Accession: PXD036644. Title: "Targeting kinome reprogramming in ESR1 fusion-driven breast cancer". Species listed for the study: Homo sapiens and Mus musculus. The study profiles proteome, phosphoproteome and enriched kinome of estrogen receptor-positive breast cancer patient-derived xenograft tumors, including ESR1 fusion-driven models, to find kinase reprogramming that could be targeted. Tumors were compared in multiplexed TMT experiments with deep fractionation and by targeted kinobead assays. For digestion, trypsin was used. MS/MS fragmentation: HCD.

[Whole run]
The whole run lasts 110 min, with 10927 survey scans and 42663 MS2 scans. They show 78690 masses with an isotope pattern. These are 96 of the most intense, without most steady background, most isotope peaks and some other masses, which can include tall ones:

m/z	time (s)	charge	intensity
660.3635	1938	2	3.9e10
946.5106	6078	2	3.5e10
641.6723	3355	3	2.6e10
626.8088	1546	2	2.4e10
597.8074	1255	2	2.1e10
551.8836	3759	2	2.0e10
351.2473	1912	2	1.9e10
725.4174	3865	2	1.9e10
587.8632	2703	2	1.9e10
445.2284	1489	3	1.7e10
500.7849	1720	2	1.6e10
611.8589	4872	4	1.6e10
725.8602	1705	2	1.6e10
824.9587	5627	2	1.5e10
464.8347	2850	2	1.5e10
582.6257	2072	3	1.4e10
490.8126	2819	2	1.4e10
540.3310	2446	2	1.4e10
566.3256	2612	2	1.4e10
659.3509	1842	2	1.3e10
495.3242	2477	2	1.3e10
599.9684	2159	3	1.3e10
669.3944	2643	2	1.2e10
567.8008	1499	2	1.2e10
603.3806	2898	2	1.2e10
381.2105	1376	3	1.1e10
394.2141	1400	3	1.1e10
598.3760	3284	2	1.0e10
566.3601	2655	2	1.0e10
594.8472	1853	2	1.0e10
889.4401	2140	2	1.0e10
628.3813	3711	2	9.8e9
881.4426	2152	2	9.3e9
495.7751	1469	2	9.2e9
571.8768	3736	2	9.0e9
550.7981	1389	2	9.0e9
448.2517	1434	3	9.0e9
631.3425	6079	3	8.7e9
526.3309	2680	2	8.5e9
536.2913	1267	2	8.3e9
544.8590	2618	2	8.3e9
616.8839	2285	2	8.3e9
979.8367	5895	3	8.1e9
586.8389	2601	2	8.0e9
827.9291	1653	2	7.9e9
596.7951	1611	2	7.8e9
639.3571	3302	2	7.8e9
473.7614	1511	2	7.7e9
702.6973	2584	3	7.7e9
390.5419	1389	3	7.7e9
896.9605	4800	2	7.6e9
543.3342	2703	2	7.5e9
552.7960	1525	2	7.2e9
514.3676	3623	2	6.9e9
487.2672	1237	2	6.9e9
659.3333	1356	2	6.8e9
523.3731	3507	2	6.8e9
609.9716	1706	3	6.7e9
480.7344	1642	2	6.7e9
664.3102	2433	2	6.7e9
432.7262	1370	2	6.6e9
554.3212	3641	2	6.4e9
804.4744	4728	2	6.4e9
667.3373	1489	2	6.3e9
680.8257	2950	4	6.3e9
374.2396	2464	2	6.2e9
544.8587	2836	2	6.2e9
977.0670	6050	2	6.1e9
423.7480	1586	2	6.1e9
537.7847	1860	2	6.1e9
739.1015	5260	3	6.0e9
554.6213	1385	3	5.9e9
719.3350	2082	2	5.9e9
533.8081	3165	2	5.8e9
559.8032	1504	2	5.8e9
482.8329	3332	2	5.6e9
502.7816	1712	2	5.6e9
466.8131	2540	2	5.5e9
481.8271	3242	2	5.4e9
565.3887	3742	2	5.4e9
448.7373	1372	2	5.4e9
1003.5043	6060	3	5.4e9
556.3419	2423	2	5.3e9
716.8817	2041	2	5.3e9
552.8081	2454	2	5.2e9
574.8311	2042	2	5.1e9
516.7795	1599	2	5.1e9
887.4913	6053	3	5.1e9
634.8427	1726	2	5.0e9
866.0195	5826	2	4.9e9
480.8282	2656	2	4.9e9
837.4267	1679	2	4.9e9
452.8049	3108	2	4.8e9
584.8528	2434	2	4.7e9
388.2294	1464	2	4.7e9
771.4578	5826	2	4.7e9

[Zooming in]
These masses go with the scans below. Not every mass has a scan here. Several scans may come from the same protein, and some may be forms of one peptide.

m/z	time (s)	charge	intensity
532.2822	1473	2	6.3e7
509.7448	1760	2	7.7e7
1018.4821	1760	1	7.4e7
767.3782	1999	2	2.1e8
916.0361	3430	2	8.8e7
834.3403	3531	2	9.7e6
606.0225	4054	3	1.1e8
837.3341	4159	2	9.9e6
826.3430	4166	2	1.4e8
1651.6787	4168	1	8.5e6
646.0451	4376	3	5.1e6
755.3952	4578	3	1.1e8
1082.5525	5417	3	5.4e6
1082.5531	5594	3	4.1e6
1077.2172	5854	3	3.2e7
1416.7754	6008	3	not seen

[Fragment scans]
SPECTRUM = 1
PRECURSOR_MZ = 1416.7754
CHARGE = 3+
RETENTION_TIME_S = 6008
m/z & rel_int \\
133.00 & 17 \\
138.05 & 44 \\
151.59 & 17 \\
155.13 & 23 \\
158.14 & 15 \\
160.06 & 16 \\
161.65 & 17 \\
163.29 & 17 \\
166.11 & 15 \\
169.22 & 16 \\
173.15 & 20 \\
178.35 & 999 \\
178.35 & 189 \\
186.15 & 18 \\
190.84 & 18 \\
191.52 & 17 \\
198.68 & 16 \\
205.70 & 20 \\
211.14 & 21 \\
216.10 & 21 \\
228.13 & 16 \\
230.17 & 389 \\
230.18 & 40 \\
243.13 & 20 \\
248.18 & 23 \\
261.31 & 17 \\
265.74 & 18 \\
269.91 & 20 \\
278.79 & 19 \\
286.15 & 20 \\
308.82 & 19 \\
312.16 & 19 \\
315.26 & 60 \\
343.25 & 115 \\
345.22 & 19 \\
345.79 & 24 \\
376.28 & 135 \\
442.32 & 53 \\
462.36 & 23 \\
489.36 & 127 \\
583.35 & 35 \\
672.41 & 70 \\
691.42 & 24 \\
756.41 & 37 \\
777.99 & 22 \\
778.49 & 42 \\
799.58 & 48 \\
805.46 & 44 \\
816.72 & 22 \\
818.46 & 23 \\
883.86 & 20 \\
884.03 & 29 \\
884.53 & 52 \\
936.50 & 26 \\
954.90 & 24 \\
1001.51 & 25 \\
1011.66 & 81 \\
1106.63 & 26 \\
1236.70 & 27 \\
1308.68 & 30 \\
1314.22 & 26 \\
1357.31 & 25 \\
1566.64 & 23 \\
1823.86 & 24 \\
Leading candidate: [+229.1629]-IVK[+229.1629]PN[+0.9840]GEK[+229.1629]PDEFESGISQALLELEMNSDLK[+229.1629], 0.90
Ion assignments: whole tag at 230.17; y(1) at 376.28; y(2) at 489.36; b(1) at 343.25; b(5) at 1011.66; a(1) at 315.26; b(2) at 442.32; b(10)^2+ 13C at 884.53; b(3) at 799.58; y(5) at 805.46; int. PN[+0.9840]GEK[+229.1629] at 756.41; b(10)^2+ at 884.03; b(18)-NH3^2+ at 1314.22; y(6) at 936.50; y(4) at 691.42; b(8)^2+ at 777.99

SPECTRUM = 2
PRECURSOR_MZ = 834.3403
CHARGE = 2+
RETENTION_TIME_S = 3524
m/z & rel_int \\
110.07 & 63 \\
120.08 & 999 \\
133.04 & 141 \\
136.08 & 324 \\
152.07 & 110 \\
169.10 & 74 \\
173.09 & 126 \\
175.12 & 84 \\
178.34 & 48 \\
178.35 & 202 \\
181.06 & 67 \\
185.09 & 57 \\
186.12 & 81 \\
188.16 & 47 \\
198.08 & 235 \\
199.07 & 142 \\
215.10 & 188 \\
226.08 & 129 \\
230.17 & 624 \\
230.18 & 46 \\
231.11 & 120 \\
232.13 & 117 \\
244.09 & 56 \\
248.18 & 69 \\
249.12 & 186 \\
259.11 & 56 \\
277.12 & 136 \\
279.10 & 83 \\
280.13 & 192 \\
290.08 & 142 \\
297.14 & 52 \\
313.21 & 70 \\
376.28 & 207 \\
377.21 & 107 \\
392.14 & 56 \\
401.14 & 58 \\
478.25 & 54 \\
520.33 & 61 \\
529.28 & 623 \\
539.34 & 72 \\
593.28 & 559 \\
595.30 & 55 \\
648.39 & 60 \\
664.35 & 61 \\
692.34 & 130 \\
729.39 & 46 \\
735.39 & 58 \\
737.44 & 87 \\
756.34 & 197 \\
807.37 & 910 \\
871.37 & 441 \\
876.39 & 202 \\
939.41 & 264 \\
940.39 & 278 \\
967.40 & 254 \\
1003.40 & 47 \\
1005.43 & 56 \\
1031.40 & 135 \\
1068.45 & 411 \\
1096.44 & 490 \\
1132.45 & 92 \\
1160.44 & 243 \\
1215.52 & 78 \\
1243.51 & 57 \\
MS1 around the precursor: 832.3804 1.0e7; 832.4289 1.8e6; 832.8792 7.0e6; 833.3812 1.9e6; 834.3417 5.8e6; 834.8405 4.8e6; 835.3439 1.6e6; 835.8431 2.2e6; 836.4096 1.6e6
Leading candidate: [+229.1629]-M[+15.9949]TDYDC[+57.0215]EFENV, 0.99
Ion assignments: imm F at 120.08; b(5)-CH4SO at 807.37; whole tag at 230.17; b(3)-CH4SO at 529.28; b(3) at 593.28; b(7)-CH4SO at 1096.44; b(5) at 871.37; imm Y at 136.08; b(6)-CH4SO at 967.40; b(7) at 1160.44; b(4) at 756.34; y(2)-NH3 at 215.10; imm C(cam) at 133.04; b(6) at 1031.40; b(4)-CH4SO at 692.34; y(2) at 232.13; b(1) at 377.21; a(7) at 1132.45; b(8)-CH4SO at 1243.51; b(2) at 478.25; a(6) at 1003.40

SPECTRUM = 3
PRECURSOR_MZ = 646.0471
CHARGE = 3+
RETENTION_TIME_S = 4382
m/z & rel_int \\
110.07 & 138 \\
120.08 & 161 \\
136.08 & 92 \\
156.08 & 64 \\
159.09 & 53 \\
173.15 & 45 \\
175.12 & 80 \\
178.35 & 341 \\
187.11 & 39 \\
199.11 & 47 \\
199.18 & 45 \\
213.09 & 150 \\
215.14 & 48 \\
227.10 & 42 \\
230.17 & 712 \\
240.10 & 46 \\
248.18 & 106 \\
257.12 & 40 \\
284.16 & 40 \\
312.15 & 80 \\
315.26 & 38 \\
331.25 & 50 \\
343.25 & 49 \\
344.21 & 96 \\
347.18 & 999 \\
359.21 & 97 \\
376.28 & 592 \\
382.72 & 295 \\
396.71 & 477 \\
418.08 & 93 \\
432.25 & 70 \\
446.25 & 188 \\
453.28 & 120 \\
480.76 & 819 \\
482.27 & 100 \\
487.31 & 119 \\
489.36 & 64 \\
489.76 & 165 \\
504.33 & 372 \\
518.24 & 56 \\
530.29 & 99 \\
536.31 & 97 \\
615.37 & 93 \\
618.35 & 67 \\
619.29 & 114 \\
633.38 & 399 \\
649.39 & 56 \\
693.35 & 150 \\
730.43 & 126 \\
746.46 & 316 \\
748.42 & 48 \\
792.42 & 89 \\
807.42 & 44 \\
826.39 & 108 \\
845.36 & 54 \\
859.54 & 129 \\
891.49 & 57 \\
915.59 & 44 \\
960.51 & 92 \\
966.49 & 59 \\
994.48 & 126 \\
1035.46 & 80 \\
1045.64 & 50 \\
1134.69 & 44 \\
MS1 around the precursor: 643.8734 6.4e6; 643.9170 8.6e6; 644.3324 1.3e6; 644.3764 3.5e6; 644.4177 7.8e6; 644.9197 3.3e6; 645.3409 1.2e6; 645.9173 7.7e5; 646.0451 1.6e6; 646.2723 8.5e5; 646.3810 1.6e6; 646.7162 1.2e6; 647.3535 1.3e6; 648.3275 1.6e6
Leading candidate: [+229.1629]-NHPDVVSVILEQK[+229.1629], 0.99
Ion assignments: b(4)^2+ at 347.18; b(7)-H2O^2+ at 480.76; whole tag at 230.17; y(1) at 376.28; b(5)^2+ at 396.71; y(3) at 633.38; y(2) at 504.33; y(4) at 746.46; b(6)^2+ at 446.25; b(7)^2+ at 489.76; int. PD at 213.09; b(4) at 693.35; imm H at 110.07; y(5) at 859.54; a(2) at 453.28; y(2)-NH3 at 487.31; b(8)-H2O^2+ at 530.29; b(1) at 344.21; y(3)-H2O at 615.37; b(7)-H2O at 960.51; b(5) at 792.42; int. PDV at 312.15; b(6) at 891.49; y(7) at 1045.64; int. VS at 187.11

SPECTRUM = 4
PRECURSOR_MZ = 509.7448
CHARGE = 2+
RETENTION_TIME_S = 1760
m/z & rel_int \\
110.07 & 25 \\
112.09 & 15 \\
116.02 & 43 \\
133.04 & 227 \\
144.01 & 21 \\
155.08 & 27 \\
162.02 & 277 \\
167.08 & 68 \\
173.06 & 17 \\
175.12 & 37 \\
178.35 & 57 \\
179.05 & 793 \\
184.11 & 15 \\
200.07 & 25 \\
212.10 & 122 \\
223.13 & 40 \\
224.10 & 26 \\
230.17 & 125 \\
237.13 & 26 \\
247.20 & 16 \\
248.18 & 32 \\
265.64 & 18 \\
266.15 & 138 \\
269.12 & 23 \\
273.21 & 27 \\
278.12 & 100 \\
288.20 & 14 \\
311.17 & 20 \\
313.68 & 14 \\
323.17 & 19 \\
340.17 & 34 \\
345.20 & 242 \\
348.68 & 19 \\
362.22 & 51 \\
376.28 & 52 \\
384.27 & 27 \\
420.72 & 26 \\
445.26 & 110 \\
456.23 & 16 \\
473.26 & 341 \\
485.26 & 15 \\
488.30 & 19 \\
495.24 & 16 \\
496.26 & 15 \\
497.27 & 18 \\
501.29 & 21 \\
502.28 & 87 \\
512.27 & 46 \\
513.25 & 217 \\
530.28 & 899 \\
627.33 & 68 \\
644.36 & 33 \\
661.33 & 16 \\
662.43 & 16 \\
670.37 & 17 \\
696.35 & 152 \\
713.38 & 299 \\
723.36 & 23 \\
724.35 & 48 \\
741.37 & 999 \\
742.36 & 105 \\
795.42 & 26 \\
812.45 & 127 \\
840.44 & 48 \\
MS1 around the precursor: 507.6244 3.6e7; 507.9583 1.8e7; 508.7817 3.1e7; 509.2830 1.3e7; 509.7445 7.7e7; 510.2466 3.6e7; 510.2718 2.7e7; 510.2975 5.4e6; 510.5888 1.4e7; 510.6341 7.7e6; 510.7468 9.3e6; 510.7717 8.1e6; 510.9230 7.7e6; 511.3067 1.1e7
Leading candidate: [+229.1629]-DQGPNVC[+57.0215], 0.99
Ion assignments: b(5) at 741.37; b(3) at 530.28; y(1) at 179.05; b(2) at 473.26; a(5) at 713.38; b(1) at 345.20; imm C(cam) at 133.04; b(3)-NH3 at 513.25; a(6) at 812.45; whole tag at 230.17; int. PN at 212.10; a(2) at 445.26; y(2) at 278.12; a(3) at 502.28; b(4) at 627.33; b(5)-NH3 at 724.35; b(6) at 840.44; b(3)-H2O at 512.27; int. GP at 155.08; b(5)-H2O at 723.36; int. GPN at 269.12; int. PNV at 311.17; b(2)-NH3 at 456.23; int. PN-CO at 184.11

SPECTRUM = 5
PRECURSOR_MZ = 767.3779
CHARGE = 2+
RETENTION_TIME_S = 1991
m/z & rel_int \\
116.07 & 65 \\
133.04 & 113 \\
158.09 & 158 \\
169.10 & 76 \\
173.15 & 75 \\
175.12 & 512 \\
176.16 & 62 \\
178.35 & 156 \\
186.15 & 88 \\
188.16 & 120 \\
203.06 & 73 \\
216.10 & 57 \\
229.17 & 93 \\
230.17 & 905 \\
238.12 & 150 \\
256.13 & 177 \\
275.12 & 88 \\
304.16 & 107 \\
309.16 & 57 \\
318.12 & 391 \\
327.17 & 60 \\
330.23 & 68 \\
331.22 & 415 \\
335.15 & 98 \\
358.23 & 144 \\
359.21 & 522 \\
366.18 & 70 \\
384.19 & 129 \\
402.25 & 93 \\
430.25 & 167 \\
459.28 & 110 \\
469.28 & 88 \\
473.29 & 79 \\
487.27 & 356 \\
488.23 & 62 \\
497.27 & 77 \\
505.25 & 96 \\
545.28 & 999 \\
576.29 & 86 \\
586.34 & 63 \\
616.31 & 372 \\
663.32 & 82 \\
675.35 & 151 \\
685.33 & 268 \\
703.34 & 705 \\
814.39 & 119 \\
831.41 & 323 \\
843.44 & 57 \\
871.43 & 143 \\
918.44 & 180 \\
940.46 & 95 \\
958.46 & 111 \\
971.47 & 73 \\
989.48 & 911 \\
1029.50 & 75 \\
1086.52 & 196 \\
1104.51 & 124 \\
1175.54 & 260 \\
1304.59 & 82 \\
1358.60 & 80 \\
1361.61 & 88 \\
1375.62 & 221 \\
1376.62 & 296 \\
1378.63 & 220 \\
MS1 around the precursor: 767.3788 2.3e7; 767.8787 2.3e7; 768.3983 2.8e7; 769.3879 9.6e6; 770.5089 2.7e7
Leading candidate: [+229.1629]-EADASPASAGIC[+57.0215]R, 0.99
Ion assignments: b(3) at 545.28; y(10) at 989.48; whole tag at 230.17; b(5) at 703.34; b(1) at 359.21; y(1) at 175.12; a(1) at 331.22; y(2)-NH3 at 318.12; b(4) at 616.31; y(8) at 831.41; b(5)-H2O at 685.33; y(12) at 1175.54; b(10) at 1086.52; y(9) at 918.44; int. ASP at 256.13; b(2) at 430.25; y(1)-NH3 at 158.09; a(5) at 675.35; int. ASP-H2O at 238.12; b(7) at 871.43; int. PASAG at 384.19; y(11) at 1104.51; y(8)-NH3 at 814.39; imm C(cam) at 133.04; b(8) at 958.46; y(2) at 335.15; y(4) at 505.25; b(8)-H2O at 940.46; a(2) at 402.25; y(5) at 576.29; y(6) at 663.32; int. PASAGI at 497.27; int. PA at 169.10; b(9) at 1029.50; y(10)-H2O at 971.47; y(4)-NH3 at 488.23; int. ASPA at 327.17; a(7) at 843.44; int. SAG at 216.10

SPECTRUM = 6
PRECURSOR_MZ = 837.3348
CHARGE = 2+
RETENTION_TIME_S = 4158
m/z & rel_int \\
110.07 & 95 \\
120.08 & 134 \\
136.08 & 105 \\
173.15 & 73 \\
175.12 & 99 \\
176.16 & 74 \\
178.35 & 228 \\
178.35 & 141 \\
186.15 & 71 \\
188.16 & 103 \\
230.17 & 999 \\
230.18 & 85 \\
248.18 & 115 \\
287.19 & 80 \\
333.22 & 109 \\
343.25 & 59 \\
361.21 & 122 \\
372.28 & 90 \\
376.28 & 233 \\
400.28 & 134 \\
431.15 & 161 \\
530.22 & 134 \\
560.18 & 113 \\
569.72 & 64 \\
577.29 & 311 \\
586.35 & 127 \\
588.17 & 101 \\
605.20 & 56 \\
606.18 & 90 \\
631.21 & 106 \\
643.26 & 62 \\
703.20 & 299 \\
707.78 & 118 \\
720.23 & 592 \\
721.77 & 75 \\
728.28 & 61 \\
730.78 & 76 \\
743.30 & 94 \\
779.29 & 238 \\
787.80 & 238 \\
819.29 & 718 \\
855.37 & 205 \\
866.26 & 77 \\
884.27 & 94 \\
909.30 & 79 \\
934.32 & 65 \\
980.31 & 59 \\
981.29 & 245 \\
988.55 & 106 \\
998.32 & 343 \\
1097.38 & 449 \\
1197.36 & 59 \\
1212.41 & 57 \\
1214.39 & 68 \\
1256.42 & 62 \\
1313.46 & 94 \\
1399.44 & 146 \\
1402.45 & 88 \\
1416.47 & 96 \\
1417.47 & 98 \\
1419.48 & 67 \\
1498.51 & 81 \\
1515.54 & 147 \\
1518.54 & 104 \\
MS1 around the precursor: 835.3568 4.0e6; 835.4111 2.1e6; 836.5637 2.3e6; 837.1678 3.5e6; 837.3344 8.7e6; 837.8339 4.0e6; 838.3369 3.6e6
Leading candidate: [+229.1629]-MTDYDC[+57.0215]EFENV with a sodium ion in place of a proton (+21.982 Da); the site is not settled, 0.90
Ion assignments: whole tag at 230.17; y(6) at 819.29; y(8) at 1097.38; b(3) at 577.29; b(5) at 855.37; imm F at 120.08; y(4) at 530.22; b(1) at 361.21; a(1) at 333.22; imm Y at 136.08; int. C[+57.0215]EFE[+21.9819] at 588.17; y(10) at 1313.46; y(7) at 934.32; y(9) at 1212.41

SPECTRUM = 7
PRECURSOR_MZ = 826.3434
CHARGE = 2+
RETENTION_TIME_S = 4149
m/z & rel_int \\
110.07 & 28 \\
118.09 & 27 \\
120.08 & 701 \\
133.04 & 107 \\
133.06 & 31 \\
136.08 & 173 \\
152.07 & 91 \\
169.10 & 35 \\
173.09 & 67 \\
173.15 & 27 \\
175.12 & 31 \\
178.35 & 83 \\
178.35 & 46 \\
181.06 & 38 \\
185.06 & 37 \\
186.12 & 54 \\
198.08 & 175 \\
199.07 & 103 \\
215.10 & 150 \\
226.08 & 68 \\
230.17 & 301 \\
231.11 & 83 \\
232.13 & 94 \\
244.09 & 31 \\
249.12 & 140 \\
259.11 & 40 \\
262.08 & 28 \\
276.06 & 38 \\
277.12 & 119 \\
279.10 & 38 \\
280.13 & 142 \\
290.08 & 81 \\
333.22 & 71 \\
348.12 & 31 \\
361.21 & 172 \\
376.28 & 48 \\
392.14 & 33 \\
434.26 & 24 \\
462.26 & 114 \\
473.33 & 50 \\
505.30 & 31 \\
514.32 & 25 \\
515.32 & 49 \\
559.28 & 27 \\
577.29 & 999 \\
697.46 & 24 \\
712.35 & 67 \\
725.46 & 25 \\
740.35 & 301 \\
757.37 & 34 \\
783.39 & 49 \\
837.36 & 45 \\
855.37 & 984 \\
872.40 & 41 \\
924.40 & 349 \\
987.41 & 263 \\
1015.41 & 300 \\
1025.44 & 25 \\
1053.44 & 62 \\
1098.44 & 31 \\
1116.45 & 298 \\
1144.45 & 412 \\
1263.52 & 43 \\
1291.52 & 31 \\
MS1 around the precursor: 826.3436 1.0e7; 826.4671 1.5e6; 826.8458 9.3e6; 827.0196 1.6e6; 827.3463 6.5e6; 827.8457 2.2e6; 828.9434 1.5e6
Relative to scan 2, this peptide measures about 15.99 Da lighter. The peaks in common include that scan's y(2). Shifted by that mass: that scan's b(1) to 361.21, b(2) to 462.26, b(3) to 577.29, b(4) to 740.35, b(5) to 855.37.
Leading candidate: [+229.1629]-MTDYDC[+57.0215]EFENV, 0.99
Ion assignments: b(3) at 577.29; b(5) at 855.37; imm F at 120.08; b(7) at 1144.45; b(4) at 740.35; whole tag at 230.17; b(6) at 1015.41; a(7) at 1116.45; a(6) at 987.41; imm Y at 136.08; b(1) at 361.21; y(2)-NH3 at 215.10; int. EF-CO at 249.12; int. EF at 277.12; b(2) at 462.26; imm C(cam) at 133.04; y(2) at 232.13; int. C[+57.0215]E at 290.08; a(1) at 333.22; int. EN-H2O at 226.08; a(4) at 712.35; b(5)-H2O at 837.36; a(8) at 1263.52; int. EF-H2O at 259.11; int. DY at 279.10; int. DC[+57.0215] at 276.06; b(8) at 1291.52; int. EN at 244.09; int. C[+57.0215]E-CO at 262.08; b(3)-H2O at 559.28; y(1) at 118.09; a(2) at 434.26

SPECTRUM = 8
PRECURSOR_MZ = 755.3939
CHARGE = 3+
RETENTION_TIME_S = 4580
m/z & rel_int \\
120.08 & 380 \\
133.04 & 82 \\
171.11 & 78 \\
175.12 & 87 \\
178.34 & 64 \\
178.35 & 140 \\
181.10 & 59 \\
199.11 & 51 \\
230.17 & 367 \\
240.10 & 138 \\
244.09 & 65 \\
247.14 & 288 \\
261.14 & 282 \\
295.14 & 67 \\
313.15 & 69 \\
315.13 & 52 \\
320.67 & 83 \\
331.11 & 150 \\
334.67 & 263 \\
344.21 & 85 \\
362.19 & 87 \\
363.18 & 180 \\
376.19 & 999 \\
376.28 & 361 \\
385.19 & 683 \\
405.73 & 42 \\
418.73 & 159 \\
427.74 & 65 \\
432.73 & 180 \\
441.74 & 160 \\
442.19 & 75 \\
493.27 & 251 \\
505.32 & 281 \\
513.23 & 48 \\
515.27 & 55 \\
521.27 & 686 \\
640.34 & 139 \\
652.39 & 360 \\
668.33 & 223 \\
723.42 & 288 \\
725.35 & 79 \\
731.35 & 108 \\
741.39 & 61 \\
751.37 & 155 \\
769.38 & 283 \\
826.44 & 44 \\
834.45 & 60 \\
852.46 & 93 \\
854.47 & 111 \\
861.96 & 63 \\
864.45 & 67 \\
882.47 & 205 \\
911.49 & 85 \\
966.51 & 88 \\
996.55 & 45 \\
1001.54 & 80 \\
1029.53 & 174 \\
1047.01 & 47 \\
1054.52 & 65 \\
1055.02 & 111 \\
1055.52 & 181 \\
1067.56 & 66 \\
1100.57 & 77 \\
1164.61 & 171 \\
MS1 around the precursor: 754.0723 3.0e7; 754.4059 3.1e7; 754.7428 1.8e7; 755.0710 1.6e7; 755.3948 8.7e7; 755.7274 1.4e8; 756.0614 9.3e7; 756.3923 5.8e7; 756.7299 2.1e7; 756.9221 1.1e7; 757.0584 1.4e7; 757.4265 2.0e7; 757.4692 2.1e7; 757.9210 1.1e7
Leading candidate: [+229.1629]-D[-18.0106]GHFTLFAPTNEAFEK[+229.1629], 0.85; or none of these, 0.15
Ion assignments: b(5)-H2O^2+ at 376.19; b(3) at 521.27; b(5)^2+ at 385.19; imm F at 120.08; whole tag at 230.17; y(1) at 376.28; y(3) at 652.39; y(4) at 723.42; b(5) at 769.38; b(3)^2+ at 261.14; y(2) at 505.32; b(4)^2+ at 334.67; a(3) at 493.27; b(4) at 668.33; b(6) at 882.47; b(6)-H2O^2+ at 432.73; b(7) at 1029.53; y(8) at 1164.61; b(6)^2+ at 441.74; b(5)-H2O at 751.37; a(4) at 640.34; a(6) at 854.47; y(5) at 852.46; y(6) at 966.51; a(7) at 1001.54; int. PT-CO at 171.11; b(8) at 1100.57; int. PTNE at 442.19; int. PTN at 313.15; b(6)-H2O at 864.45; int. PTN-H2O at 295.14; y(7) at 1067.56; int. NE at 244.09; a(5) at 741.39; y(5)-H2O at 834.45; int. PT-H2O at 181.10; b(7)^2+ at 515.27; int. NEA at 315.13; int. PT at 199.11; int. PTNEA at 513.23

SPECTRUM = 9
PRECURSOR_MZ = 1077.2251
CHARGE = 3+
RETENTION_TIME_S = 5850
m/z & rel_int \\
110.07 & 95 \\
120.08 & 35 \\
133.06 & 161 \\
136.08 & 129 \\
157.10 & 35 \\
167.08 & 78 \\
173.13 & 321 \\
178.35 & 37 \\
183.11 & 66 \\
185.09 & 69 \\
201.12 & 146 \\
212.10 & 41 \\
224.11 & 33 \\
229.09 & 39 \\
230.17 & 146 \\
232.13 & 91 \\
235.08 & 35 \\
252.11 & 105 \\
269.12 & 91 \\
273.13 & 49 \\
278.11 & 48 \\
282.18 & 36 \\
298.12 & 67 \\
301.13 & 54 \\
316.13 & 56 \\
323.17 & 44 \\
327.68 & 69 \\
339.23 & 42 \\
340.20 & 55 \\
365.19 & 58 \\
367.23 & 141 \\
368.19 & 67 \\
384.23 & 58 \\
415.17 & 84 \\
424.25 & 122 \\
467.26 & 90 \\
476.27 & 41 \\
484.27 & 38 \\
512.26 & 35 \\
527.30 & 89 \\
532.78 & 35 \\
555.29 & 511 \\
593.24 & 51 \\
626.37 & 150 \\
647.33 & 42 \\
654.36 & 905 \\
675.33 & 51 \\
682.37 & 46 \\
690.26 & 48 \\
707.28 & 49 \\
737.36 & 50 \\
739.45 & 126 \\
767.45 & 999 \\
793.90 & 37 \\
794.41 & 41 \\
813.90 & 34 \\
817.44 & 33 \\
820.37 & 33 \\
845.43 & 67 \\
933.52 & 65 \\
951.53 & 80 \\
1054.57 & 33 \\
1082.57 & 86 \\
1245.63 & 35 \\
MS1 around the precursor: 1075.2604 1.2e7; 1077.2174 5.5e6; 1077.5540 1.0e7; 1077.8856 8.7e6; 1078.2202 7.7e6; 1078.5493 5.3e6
Leading candidate: [+229.1629]-HGMVIPSMYNNLGLFINHYPNGVVTVN, 0.90
Ion assignments: b(5) at 767.45; b(4) at 654.36; b(3) at 555.29; int. VT-CO at 173.13; y(1) at 133.06; a(4) at 626.37; int. VT at 201.12; whole tag at 230.17; b(1) at 367.23; imm Y at 136.08; a(5) at 739.45; b(2) at 424.25; int. NH at 252.11; imm H at 110.07; y(2) at 232.13; int. PNG at 269.12; b(7)-H2O^2+ at 467.26; a(3) at 527.30; b(8) at 1082.57; int. NHY at 415.17; b(7) at 951.53; int. PS-H2O at 167.08; int. PS at 185.09; b(4)^2+ at 327.68; int. PNGV at 368.19; int. PSM-H2O at 298.12; int. VT-H2O at 183.11; b(7)-H2O at 933.52; b(5)^2+ at 384.23; int. INH at 365.19; int. PSM at 316.13; int. HY at 301.13; int. PSMYN at 593.24; b(11)^2+ at 737.36; int. PSMYNN at 707.28; int. HY-CO at 273.13; int. YN at 278.11; a(1) at 339.23; int. PN at 212.10; b(7)^2+ at 476.27; b(12)^2+ 13C at 794.41; int. NN at 229.09; b(12)^2+ at 793.90; b(8)-H2O^2+ at 532.78; imm F at 120.08; int. GV at 157.10; int. FINH at 512.26; b(9) at 1245.63; b(13)-NH3^2+ at 813.90; a(8) at 1054.57; int. NH-CO at 224.11

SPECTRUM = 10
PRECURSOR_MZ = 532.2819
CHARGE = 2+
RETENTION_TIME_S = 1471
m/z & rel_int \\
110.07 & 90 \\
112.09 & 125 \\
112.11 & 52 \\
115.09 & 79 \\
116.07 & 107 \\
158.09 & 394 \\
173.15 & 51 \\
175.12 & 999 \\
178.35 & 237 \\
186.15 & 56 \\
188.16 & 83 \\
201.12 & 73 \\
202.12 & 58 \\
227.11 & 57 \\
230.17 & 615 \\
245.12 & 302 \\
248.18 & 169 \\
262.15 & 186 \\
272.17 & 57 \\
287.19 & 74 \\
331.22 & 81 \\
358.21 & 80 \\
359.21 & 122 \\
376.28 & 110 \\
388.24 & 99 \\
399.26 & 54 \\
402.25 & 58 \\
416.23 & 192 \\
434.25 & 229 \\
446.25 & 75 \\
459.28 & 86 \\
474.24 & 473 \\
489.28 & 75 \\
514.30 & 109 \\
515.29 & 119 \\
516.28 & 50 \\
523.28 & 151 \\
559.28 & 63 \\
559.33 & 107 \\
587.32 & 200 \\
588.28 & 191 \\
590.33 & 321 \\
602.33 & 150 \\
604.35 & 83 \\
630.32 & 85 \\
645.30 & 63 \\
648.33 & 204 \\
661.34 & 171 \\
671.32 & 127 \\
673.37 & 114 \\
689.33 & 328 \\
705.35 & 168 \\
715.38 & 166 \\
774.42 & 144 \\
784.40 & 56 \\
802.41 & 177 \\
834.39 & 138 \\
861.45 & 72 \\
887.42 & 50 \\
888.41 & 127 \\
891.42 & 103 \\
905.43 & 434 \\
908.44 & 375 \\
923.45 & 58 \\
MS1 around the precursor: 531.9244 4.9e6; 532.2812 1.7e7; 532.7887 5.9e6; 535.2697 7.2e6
Leading candidate: [+229.1629]-EDLQSSR, 0.75; or none of these, 0.25
Ion assignments: y(1) at 175.12; whole tag at 230.17; b(2) at 474.24; y(1)-NH3 at 158.09; y(5) at 590.33; y(2)-NH3 at 245.12; b(3) at 587.32; y(2) at 262.15; b(5) at 802.41; y(6) at 705.35; b(4) at 715.38; precursor-H2O^2+ at 523.28; a(5) at 774.42; imm R-NH3 at 112.09; b(1) at 359.21; a(3) at 559.33; a(1) at 331.22; a(2) at 446.25; b(5)-H2O at 784.40

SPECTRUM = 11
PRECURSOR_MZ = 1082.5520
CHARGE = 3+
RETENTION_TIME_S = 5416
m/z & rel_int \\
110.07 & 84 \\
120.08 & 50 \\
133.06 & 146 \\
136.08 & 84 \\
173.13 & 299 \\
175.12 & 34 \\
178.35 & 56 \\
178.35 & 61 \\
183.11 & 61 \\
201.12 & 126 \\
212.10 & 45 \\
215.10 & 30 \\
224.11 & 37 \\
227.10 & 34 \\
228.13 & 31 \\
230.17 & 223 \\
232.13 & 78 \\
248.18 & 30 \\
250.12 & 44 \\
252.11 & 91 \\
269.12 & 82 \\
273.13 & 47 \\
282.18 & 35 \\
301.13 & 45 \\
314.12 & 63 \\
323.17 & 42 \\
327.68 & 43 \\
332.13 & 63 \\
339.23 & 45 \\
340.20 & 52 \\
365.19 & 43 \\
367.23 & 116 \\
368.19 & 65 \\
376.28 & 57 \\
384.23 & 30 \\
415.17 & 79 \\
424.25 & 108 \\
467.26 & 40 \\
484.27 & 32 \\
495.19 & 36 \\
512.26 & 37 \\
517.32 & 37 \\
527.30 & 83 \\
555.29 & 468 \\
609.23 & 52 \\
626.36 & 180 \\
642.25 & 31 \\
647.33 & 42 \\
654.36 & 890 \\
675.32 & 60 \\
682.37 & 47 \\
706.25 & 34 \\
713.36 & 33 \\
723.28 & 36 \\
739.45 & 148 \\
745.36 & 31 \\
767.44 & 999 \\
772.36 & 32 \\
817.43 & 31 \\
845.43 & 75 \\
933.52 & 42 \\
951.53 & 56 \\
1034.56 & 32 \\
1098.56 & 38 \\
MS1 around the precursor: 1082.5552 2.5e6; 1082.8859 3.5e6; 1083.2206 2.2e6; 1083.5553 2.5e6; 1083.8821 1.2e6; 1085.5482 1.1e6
Against scan 9, the neutral mass is about 15.98 Da heavier. The peaks in common include that scan's b(3), b(4), b(4)^2+, b(5), b(5)^2+, b(7), y(1) and y(2). Shifted by that mass, divided by the ion's charge: that scan's b(8) to 1098.56, b(11)^2+ to 745.36.
Leading candidate: [+229.1629]-HGMVIPSM[+15.9949]YNNLGLFINHYPNGVVTVN, 0.90
Ion assignments: b(5) at 767.44; b(4) at 654.36; b(3) at 555.29; int. VT-CO at 173.13; whole tag at 230.17; a(4) at 626.36; a(5) at 739.45; y(1) at 133.06; int. VT at 201.12; b(1) at 367.23; b(2) at 424.25; int. NH at 252.11; imm H at 110.07; imm Y at 136.08; a(3) at 527.30; int. PNG at 269.12; int. NHY at 415.17; y(2) at 232.13; int. PNGV at 368.19; int. PSM[+15.9949]-H2O at 314.12; int. PSM[+15.9949] at 332.13; int. VT-H2O at 183.11; b(7) at 951.53; int. PSM[+15.9949]YN at 609.23; imm F at 120.08; int. HY-CO at 273.13; int. HY at 301.13; a(1) at 339.23; int. PN at 212.10; int. INH at 365.19; b(4)^2+ at 327.68; b(7)-H2O at 933.52; b(7)-H2O^2+ at 467.26; b(8) at 1098.56; int. NH-CO at 224.11; int. FINH at 512.26; int. PSM[+15.9949]YNN at 723.28; int. PSM[+15.9949]Y at 495.19; b(8)-CH4SO at 1034.56; int. NL at 228.13; b(11)^2+ at 745.36; y(2)-NH3 at 215.10; b(5)^2+ at 384.23

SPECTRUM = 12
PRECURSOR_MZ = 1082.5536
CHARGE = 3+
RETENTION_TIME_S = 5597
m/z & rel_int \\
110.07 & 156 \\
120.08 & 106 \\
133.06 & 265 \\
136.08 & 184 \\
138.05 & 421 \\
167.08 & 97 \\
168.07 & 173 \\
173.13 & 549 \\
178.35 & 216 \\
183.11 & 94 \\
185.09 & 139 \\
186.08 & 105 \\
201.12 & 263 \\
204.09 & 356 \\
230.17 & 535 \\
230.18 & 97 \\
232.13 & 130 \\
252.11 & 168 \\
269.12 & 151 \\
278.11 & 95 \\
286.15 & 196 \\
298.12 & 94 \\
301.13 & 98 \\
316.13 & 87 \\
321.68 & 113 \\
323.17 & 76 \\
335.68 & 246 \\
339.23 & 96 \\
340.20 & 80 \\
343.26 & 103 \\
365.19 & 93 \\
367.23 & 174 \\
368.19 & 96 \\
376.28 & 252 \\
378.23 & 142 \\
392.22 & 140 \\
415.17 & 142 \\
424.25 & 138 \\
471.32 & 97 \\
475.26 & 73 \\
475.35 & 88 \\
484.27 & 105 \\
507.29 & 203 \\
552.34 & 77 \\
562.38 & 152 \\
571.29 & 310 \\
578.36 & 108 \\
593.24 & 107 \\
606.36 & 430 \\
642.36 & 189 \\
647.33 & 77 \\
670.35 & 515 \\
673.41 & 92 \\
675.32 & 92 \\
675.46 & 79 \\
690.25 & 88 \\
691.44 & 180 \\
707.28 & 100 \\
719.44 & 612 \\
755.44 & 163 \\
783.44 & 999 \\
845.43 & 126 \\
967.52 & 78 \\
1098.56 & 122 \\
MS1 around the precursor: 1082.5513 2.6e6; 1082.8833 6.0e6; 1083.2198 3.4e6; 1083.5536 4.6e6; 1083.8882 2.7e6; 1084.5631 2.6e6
Same precursor as scan 11, but 3 min later. A modification may sit on another residue here, which would move the fragments between the two sites. Shared peaks include scan 11's b(1), b(2), b(8), y(1) and y(2).
Leading candidate: [+229.1629]-HGM[+15.9949]VIPSMYNNLGLFINHYPNGVVTVN, 0.90
Ion assignments: b(5) at 783.44; b(5)-CH4SO at 719.44; whole tag at 230.17; b(4) at 670.35; b(4)-CH4SO at 606.36; b(3) at 571.29; y(1) at 133.06; b(4)^2+ at 335.68; b(3)-CH4SO at 507.29; b(3)^2+ at 286.15; a(4) at 642.36; imm Y at 136.08; b(1) at 367.23; a(5) at 755.44; imm H at 110.07; int. PNG at 269.12; int. NHY at 415.17; b(5)^2+ at 392.22; b(2) at 424.25; y(2) at 232.13; b(8) at 1098.56; int. PSMYN at 593.24; imm F at 120.08; b(7)^2+ at 484.27; int. PSMYNN at 707.28; a(1) at 339.23; int. PNGV at 368.19; int. PSM-H2O at 298.12; int. INH at 365.19; int. PSM at 316.13; b(7) at 967.52; b(7)-H2O^2+ at 475.26

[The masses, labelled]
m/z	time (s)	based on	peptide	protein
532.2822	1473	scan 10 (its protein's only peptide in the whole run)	[+229.1629]-EDLQSSR (uncertain)	XK, if the peptide is right (rests on one peptide)
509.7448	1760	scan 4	[+229.1629]-DQGPNVC[+57.0215]	Postn
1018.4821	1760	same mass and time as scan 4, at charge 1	[+229.1629]-DQGPNVC[+57.0215]	Postn
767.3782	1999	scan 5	[+229.1629]-EADASPASAGIC[+57.0215]R	NUP85
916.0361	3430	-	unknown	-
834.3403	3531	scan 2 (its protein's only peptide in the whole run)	[+229.1629]-M[+15.9949]TDYDC[+57.0215]EFENV	Dpt (rests on one peptide)
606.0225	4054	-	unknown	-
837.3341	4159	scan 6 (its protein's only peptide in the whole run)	[+229.1629]-MTDYDC[+57.0215]EFENV, carrying a sodium ion in place of a proton (+21.982 Da) at an undetermined site	Dpt (rests on one peptide)
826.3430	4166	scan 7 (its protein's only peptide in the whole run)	[+229.1629]-MTDYDC[+57.0215]EFENV	Dpt (rests on one peptide)
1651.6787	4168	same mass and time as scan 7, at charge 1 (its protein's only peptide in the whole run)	[+229.1629]-MTDYDC[+57.0215]EFENV	Dpt (rests on one peptide)
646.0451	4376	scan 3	[+229.1629]-NHPDVVSVILEQK[+229.1629]	ANKFY1
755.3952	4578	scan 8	[+229.1629]-D[-18.0106]GHFTLFAPTNEAFEK[+229.1629]	Postn
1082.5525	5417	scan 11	[+229.1629]-HGMVIPSM[+15.9949]YNNLGLFINHYPNGVVTVN	Postn
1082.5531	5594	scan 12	[+229.1629]-HGM[+15.9949]VIPSMYNNLGLFINHYPNGVVTVN	Postn
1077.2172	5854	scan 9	[+229.1629]-HGMVIPSMYNNLGLFINHYPNGVVTVN	Postn
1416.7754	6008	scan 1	[+229.1629]-IVK[+229.1629]PN[+0.9840]GEK[+229.1629]PDEFESGISQALLELEMNSDLK[+229.1629]	RPS7

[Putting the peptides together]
- Scans 4, 8, 9, 11 and 12: 3 peptides of Periostin (Postn, Q62009, Mus musculus). These scans cover residues 40-46, 183-209 and 268-283 of its 838 residues.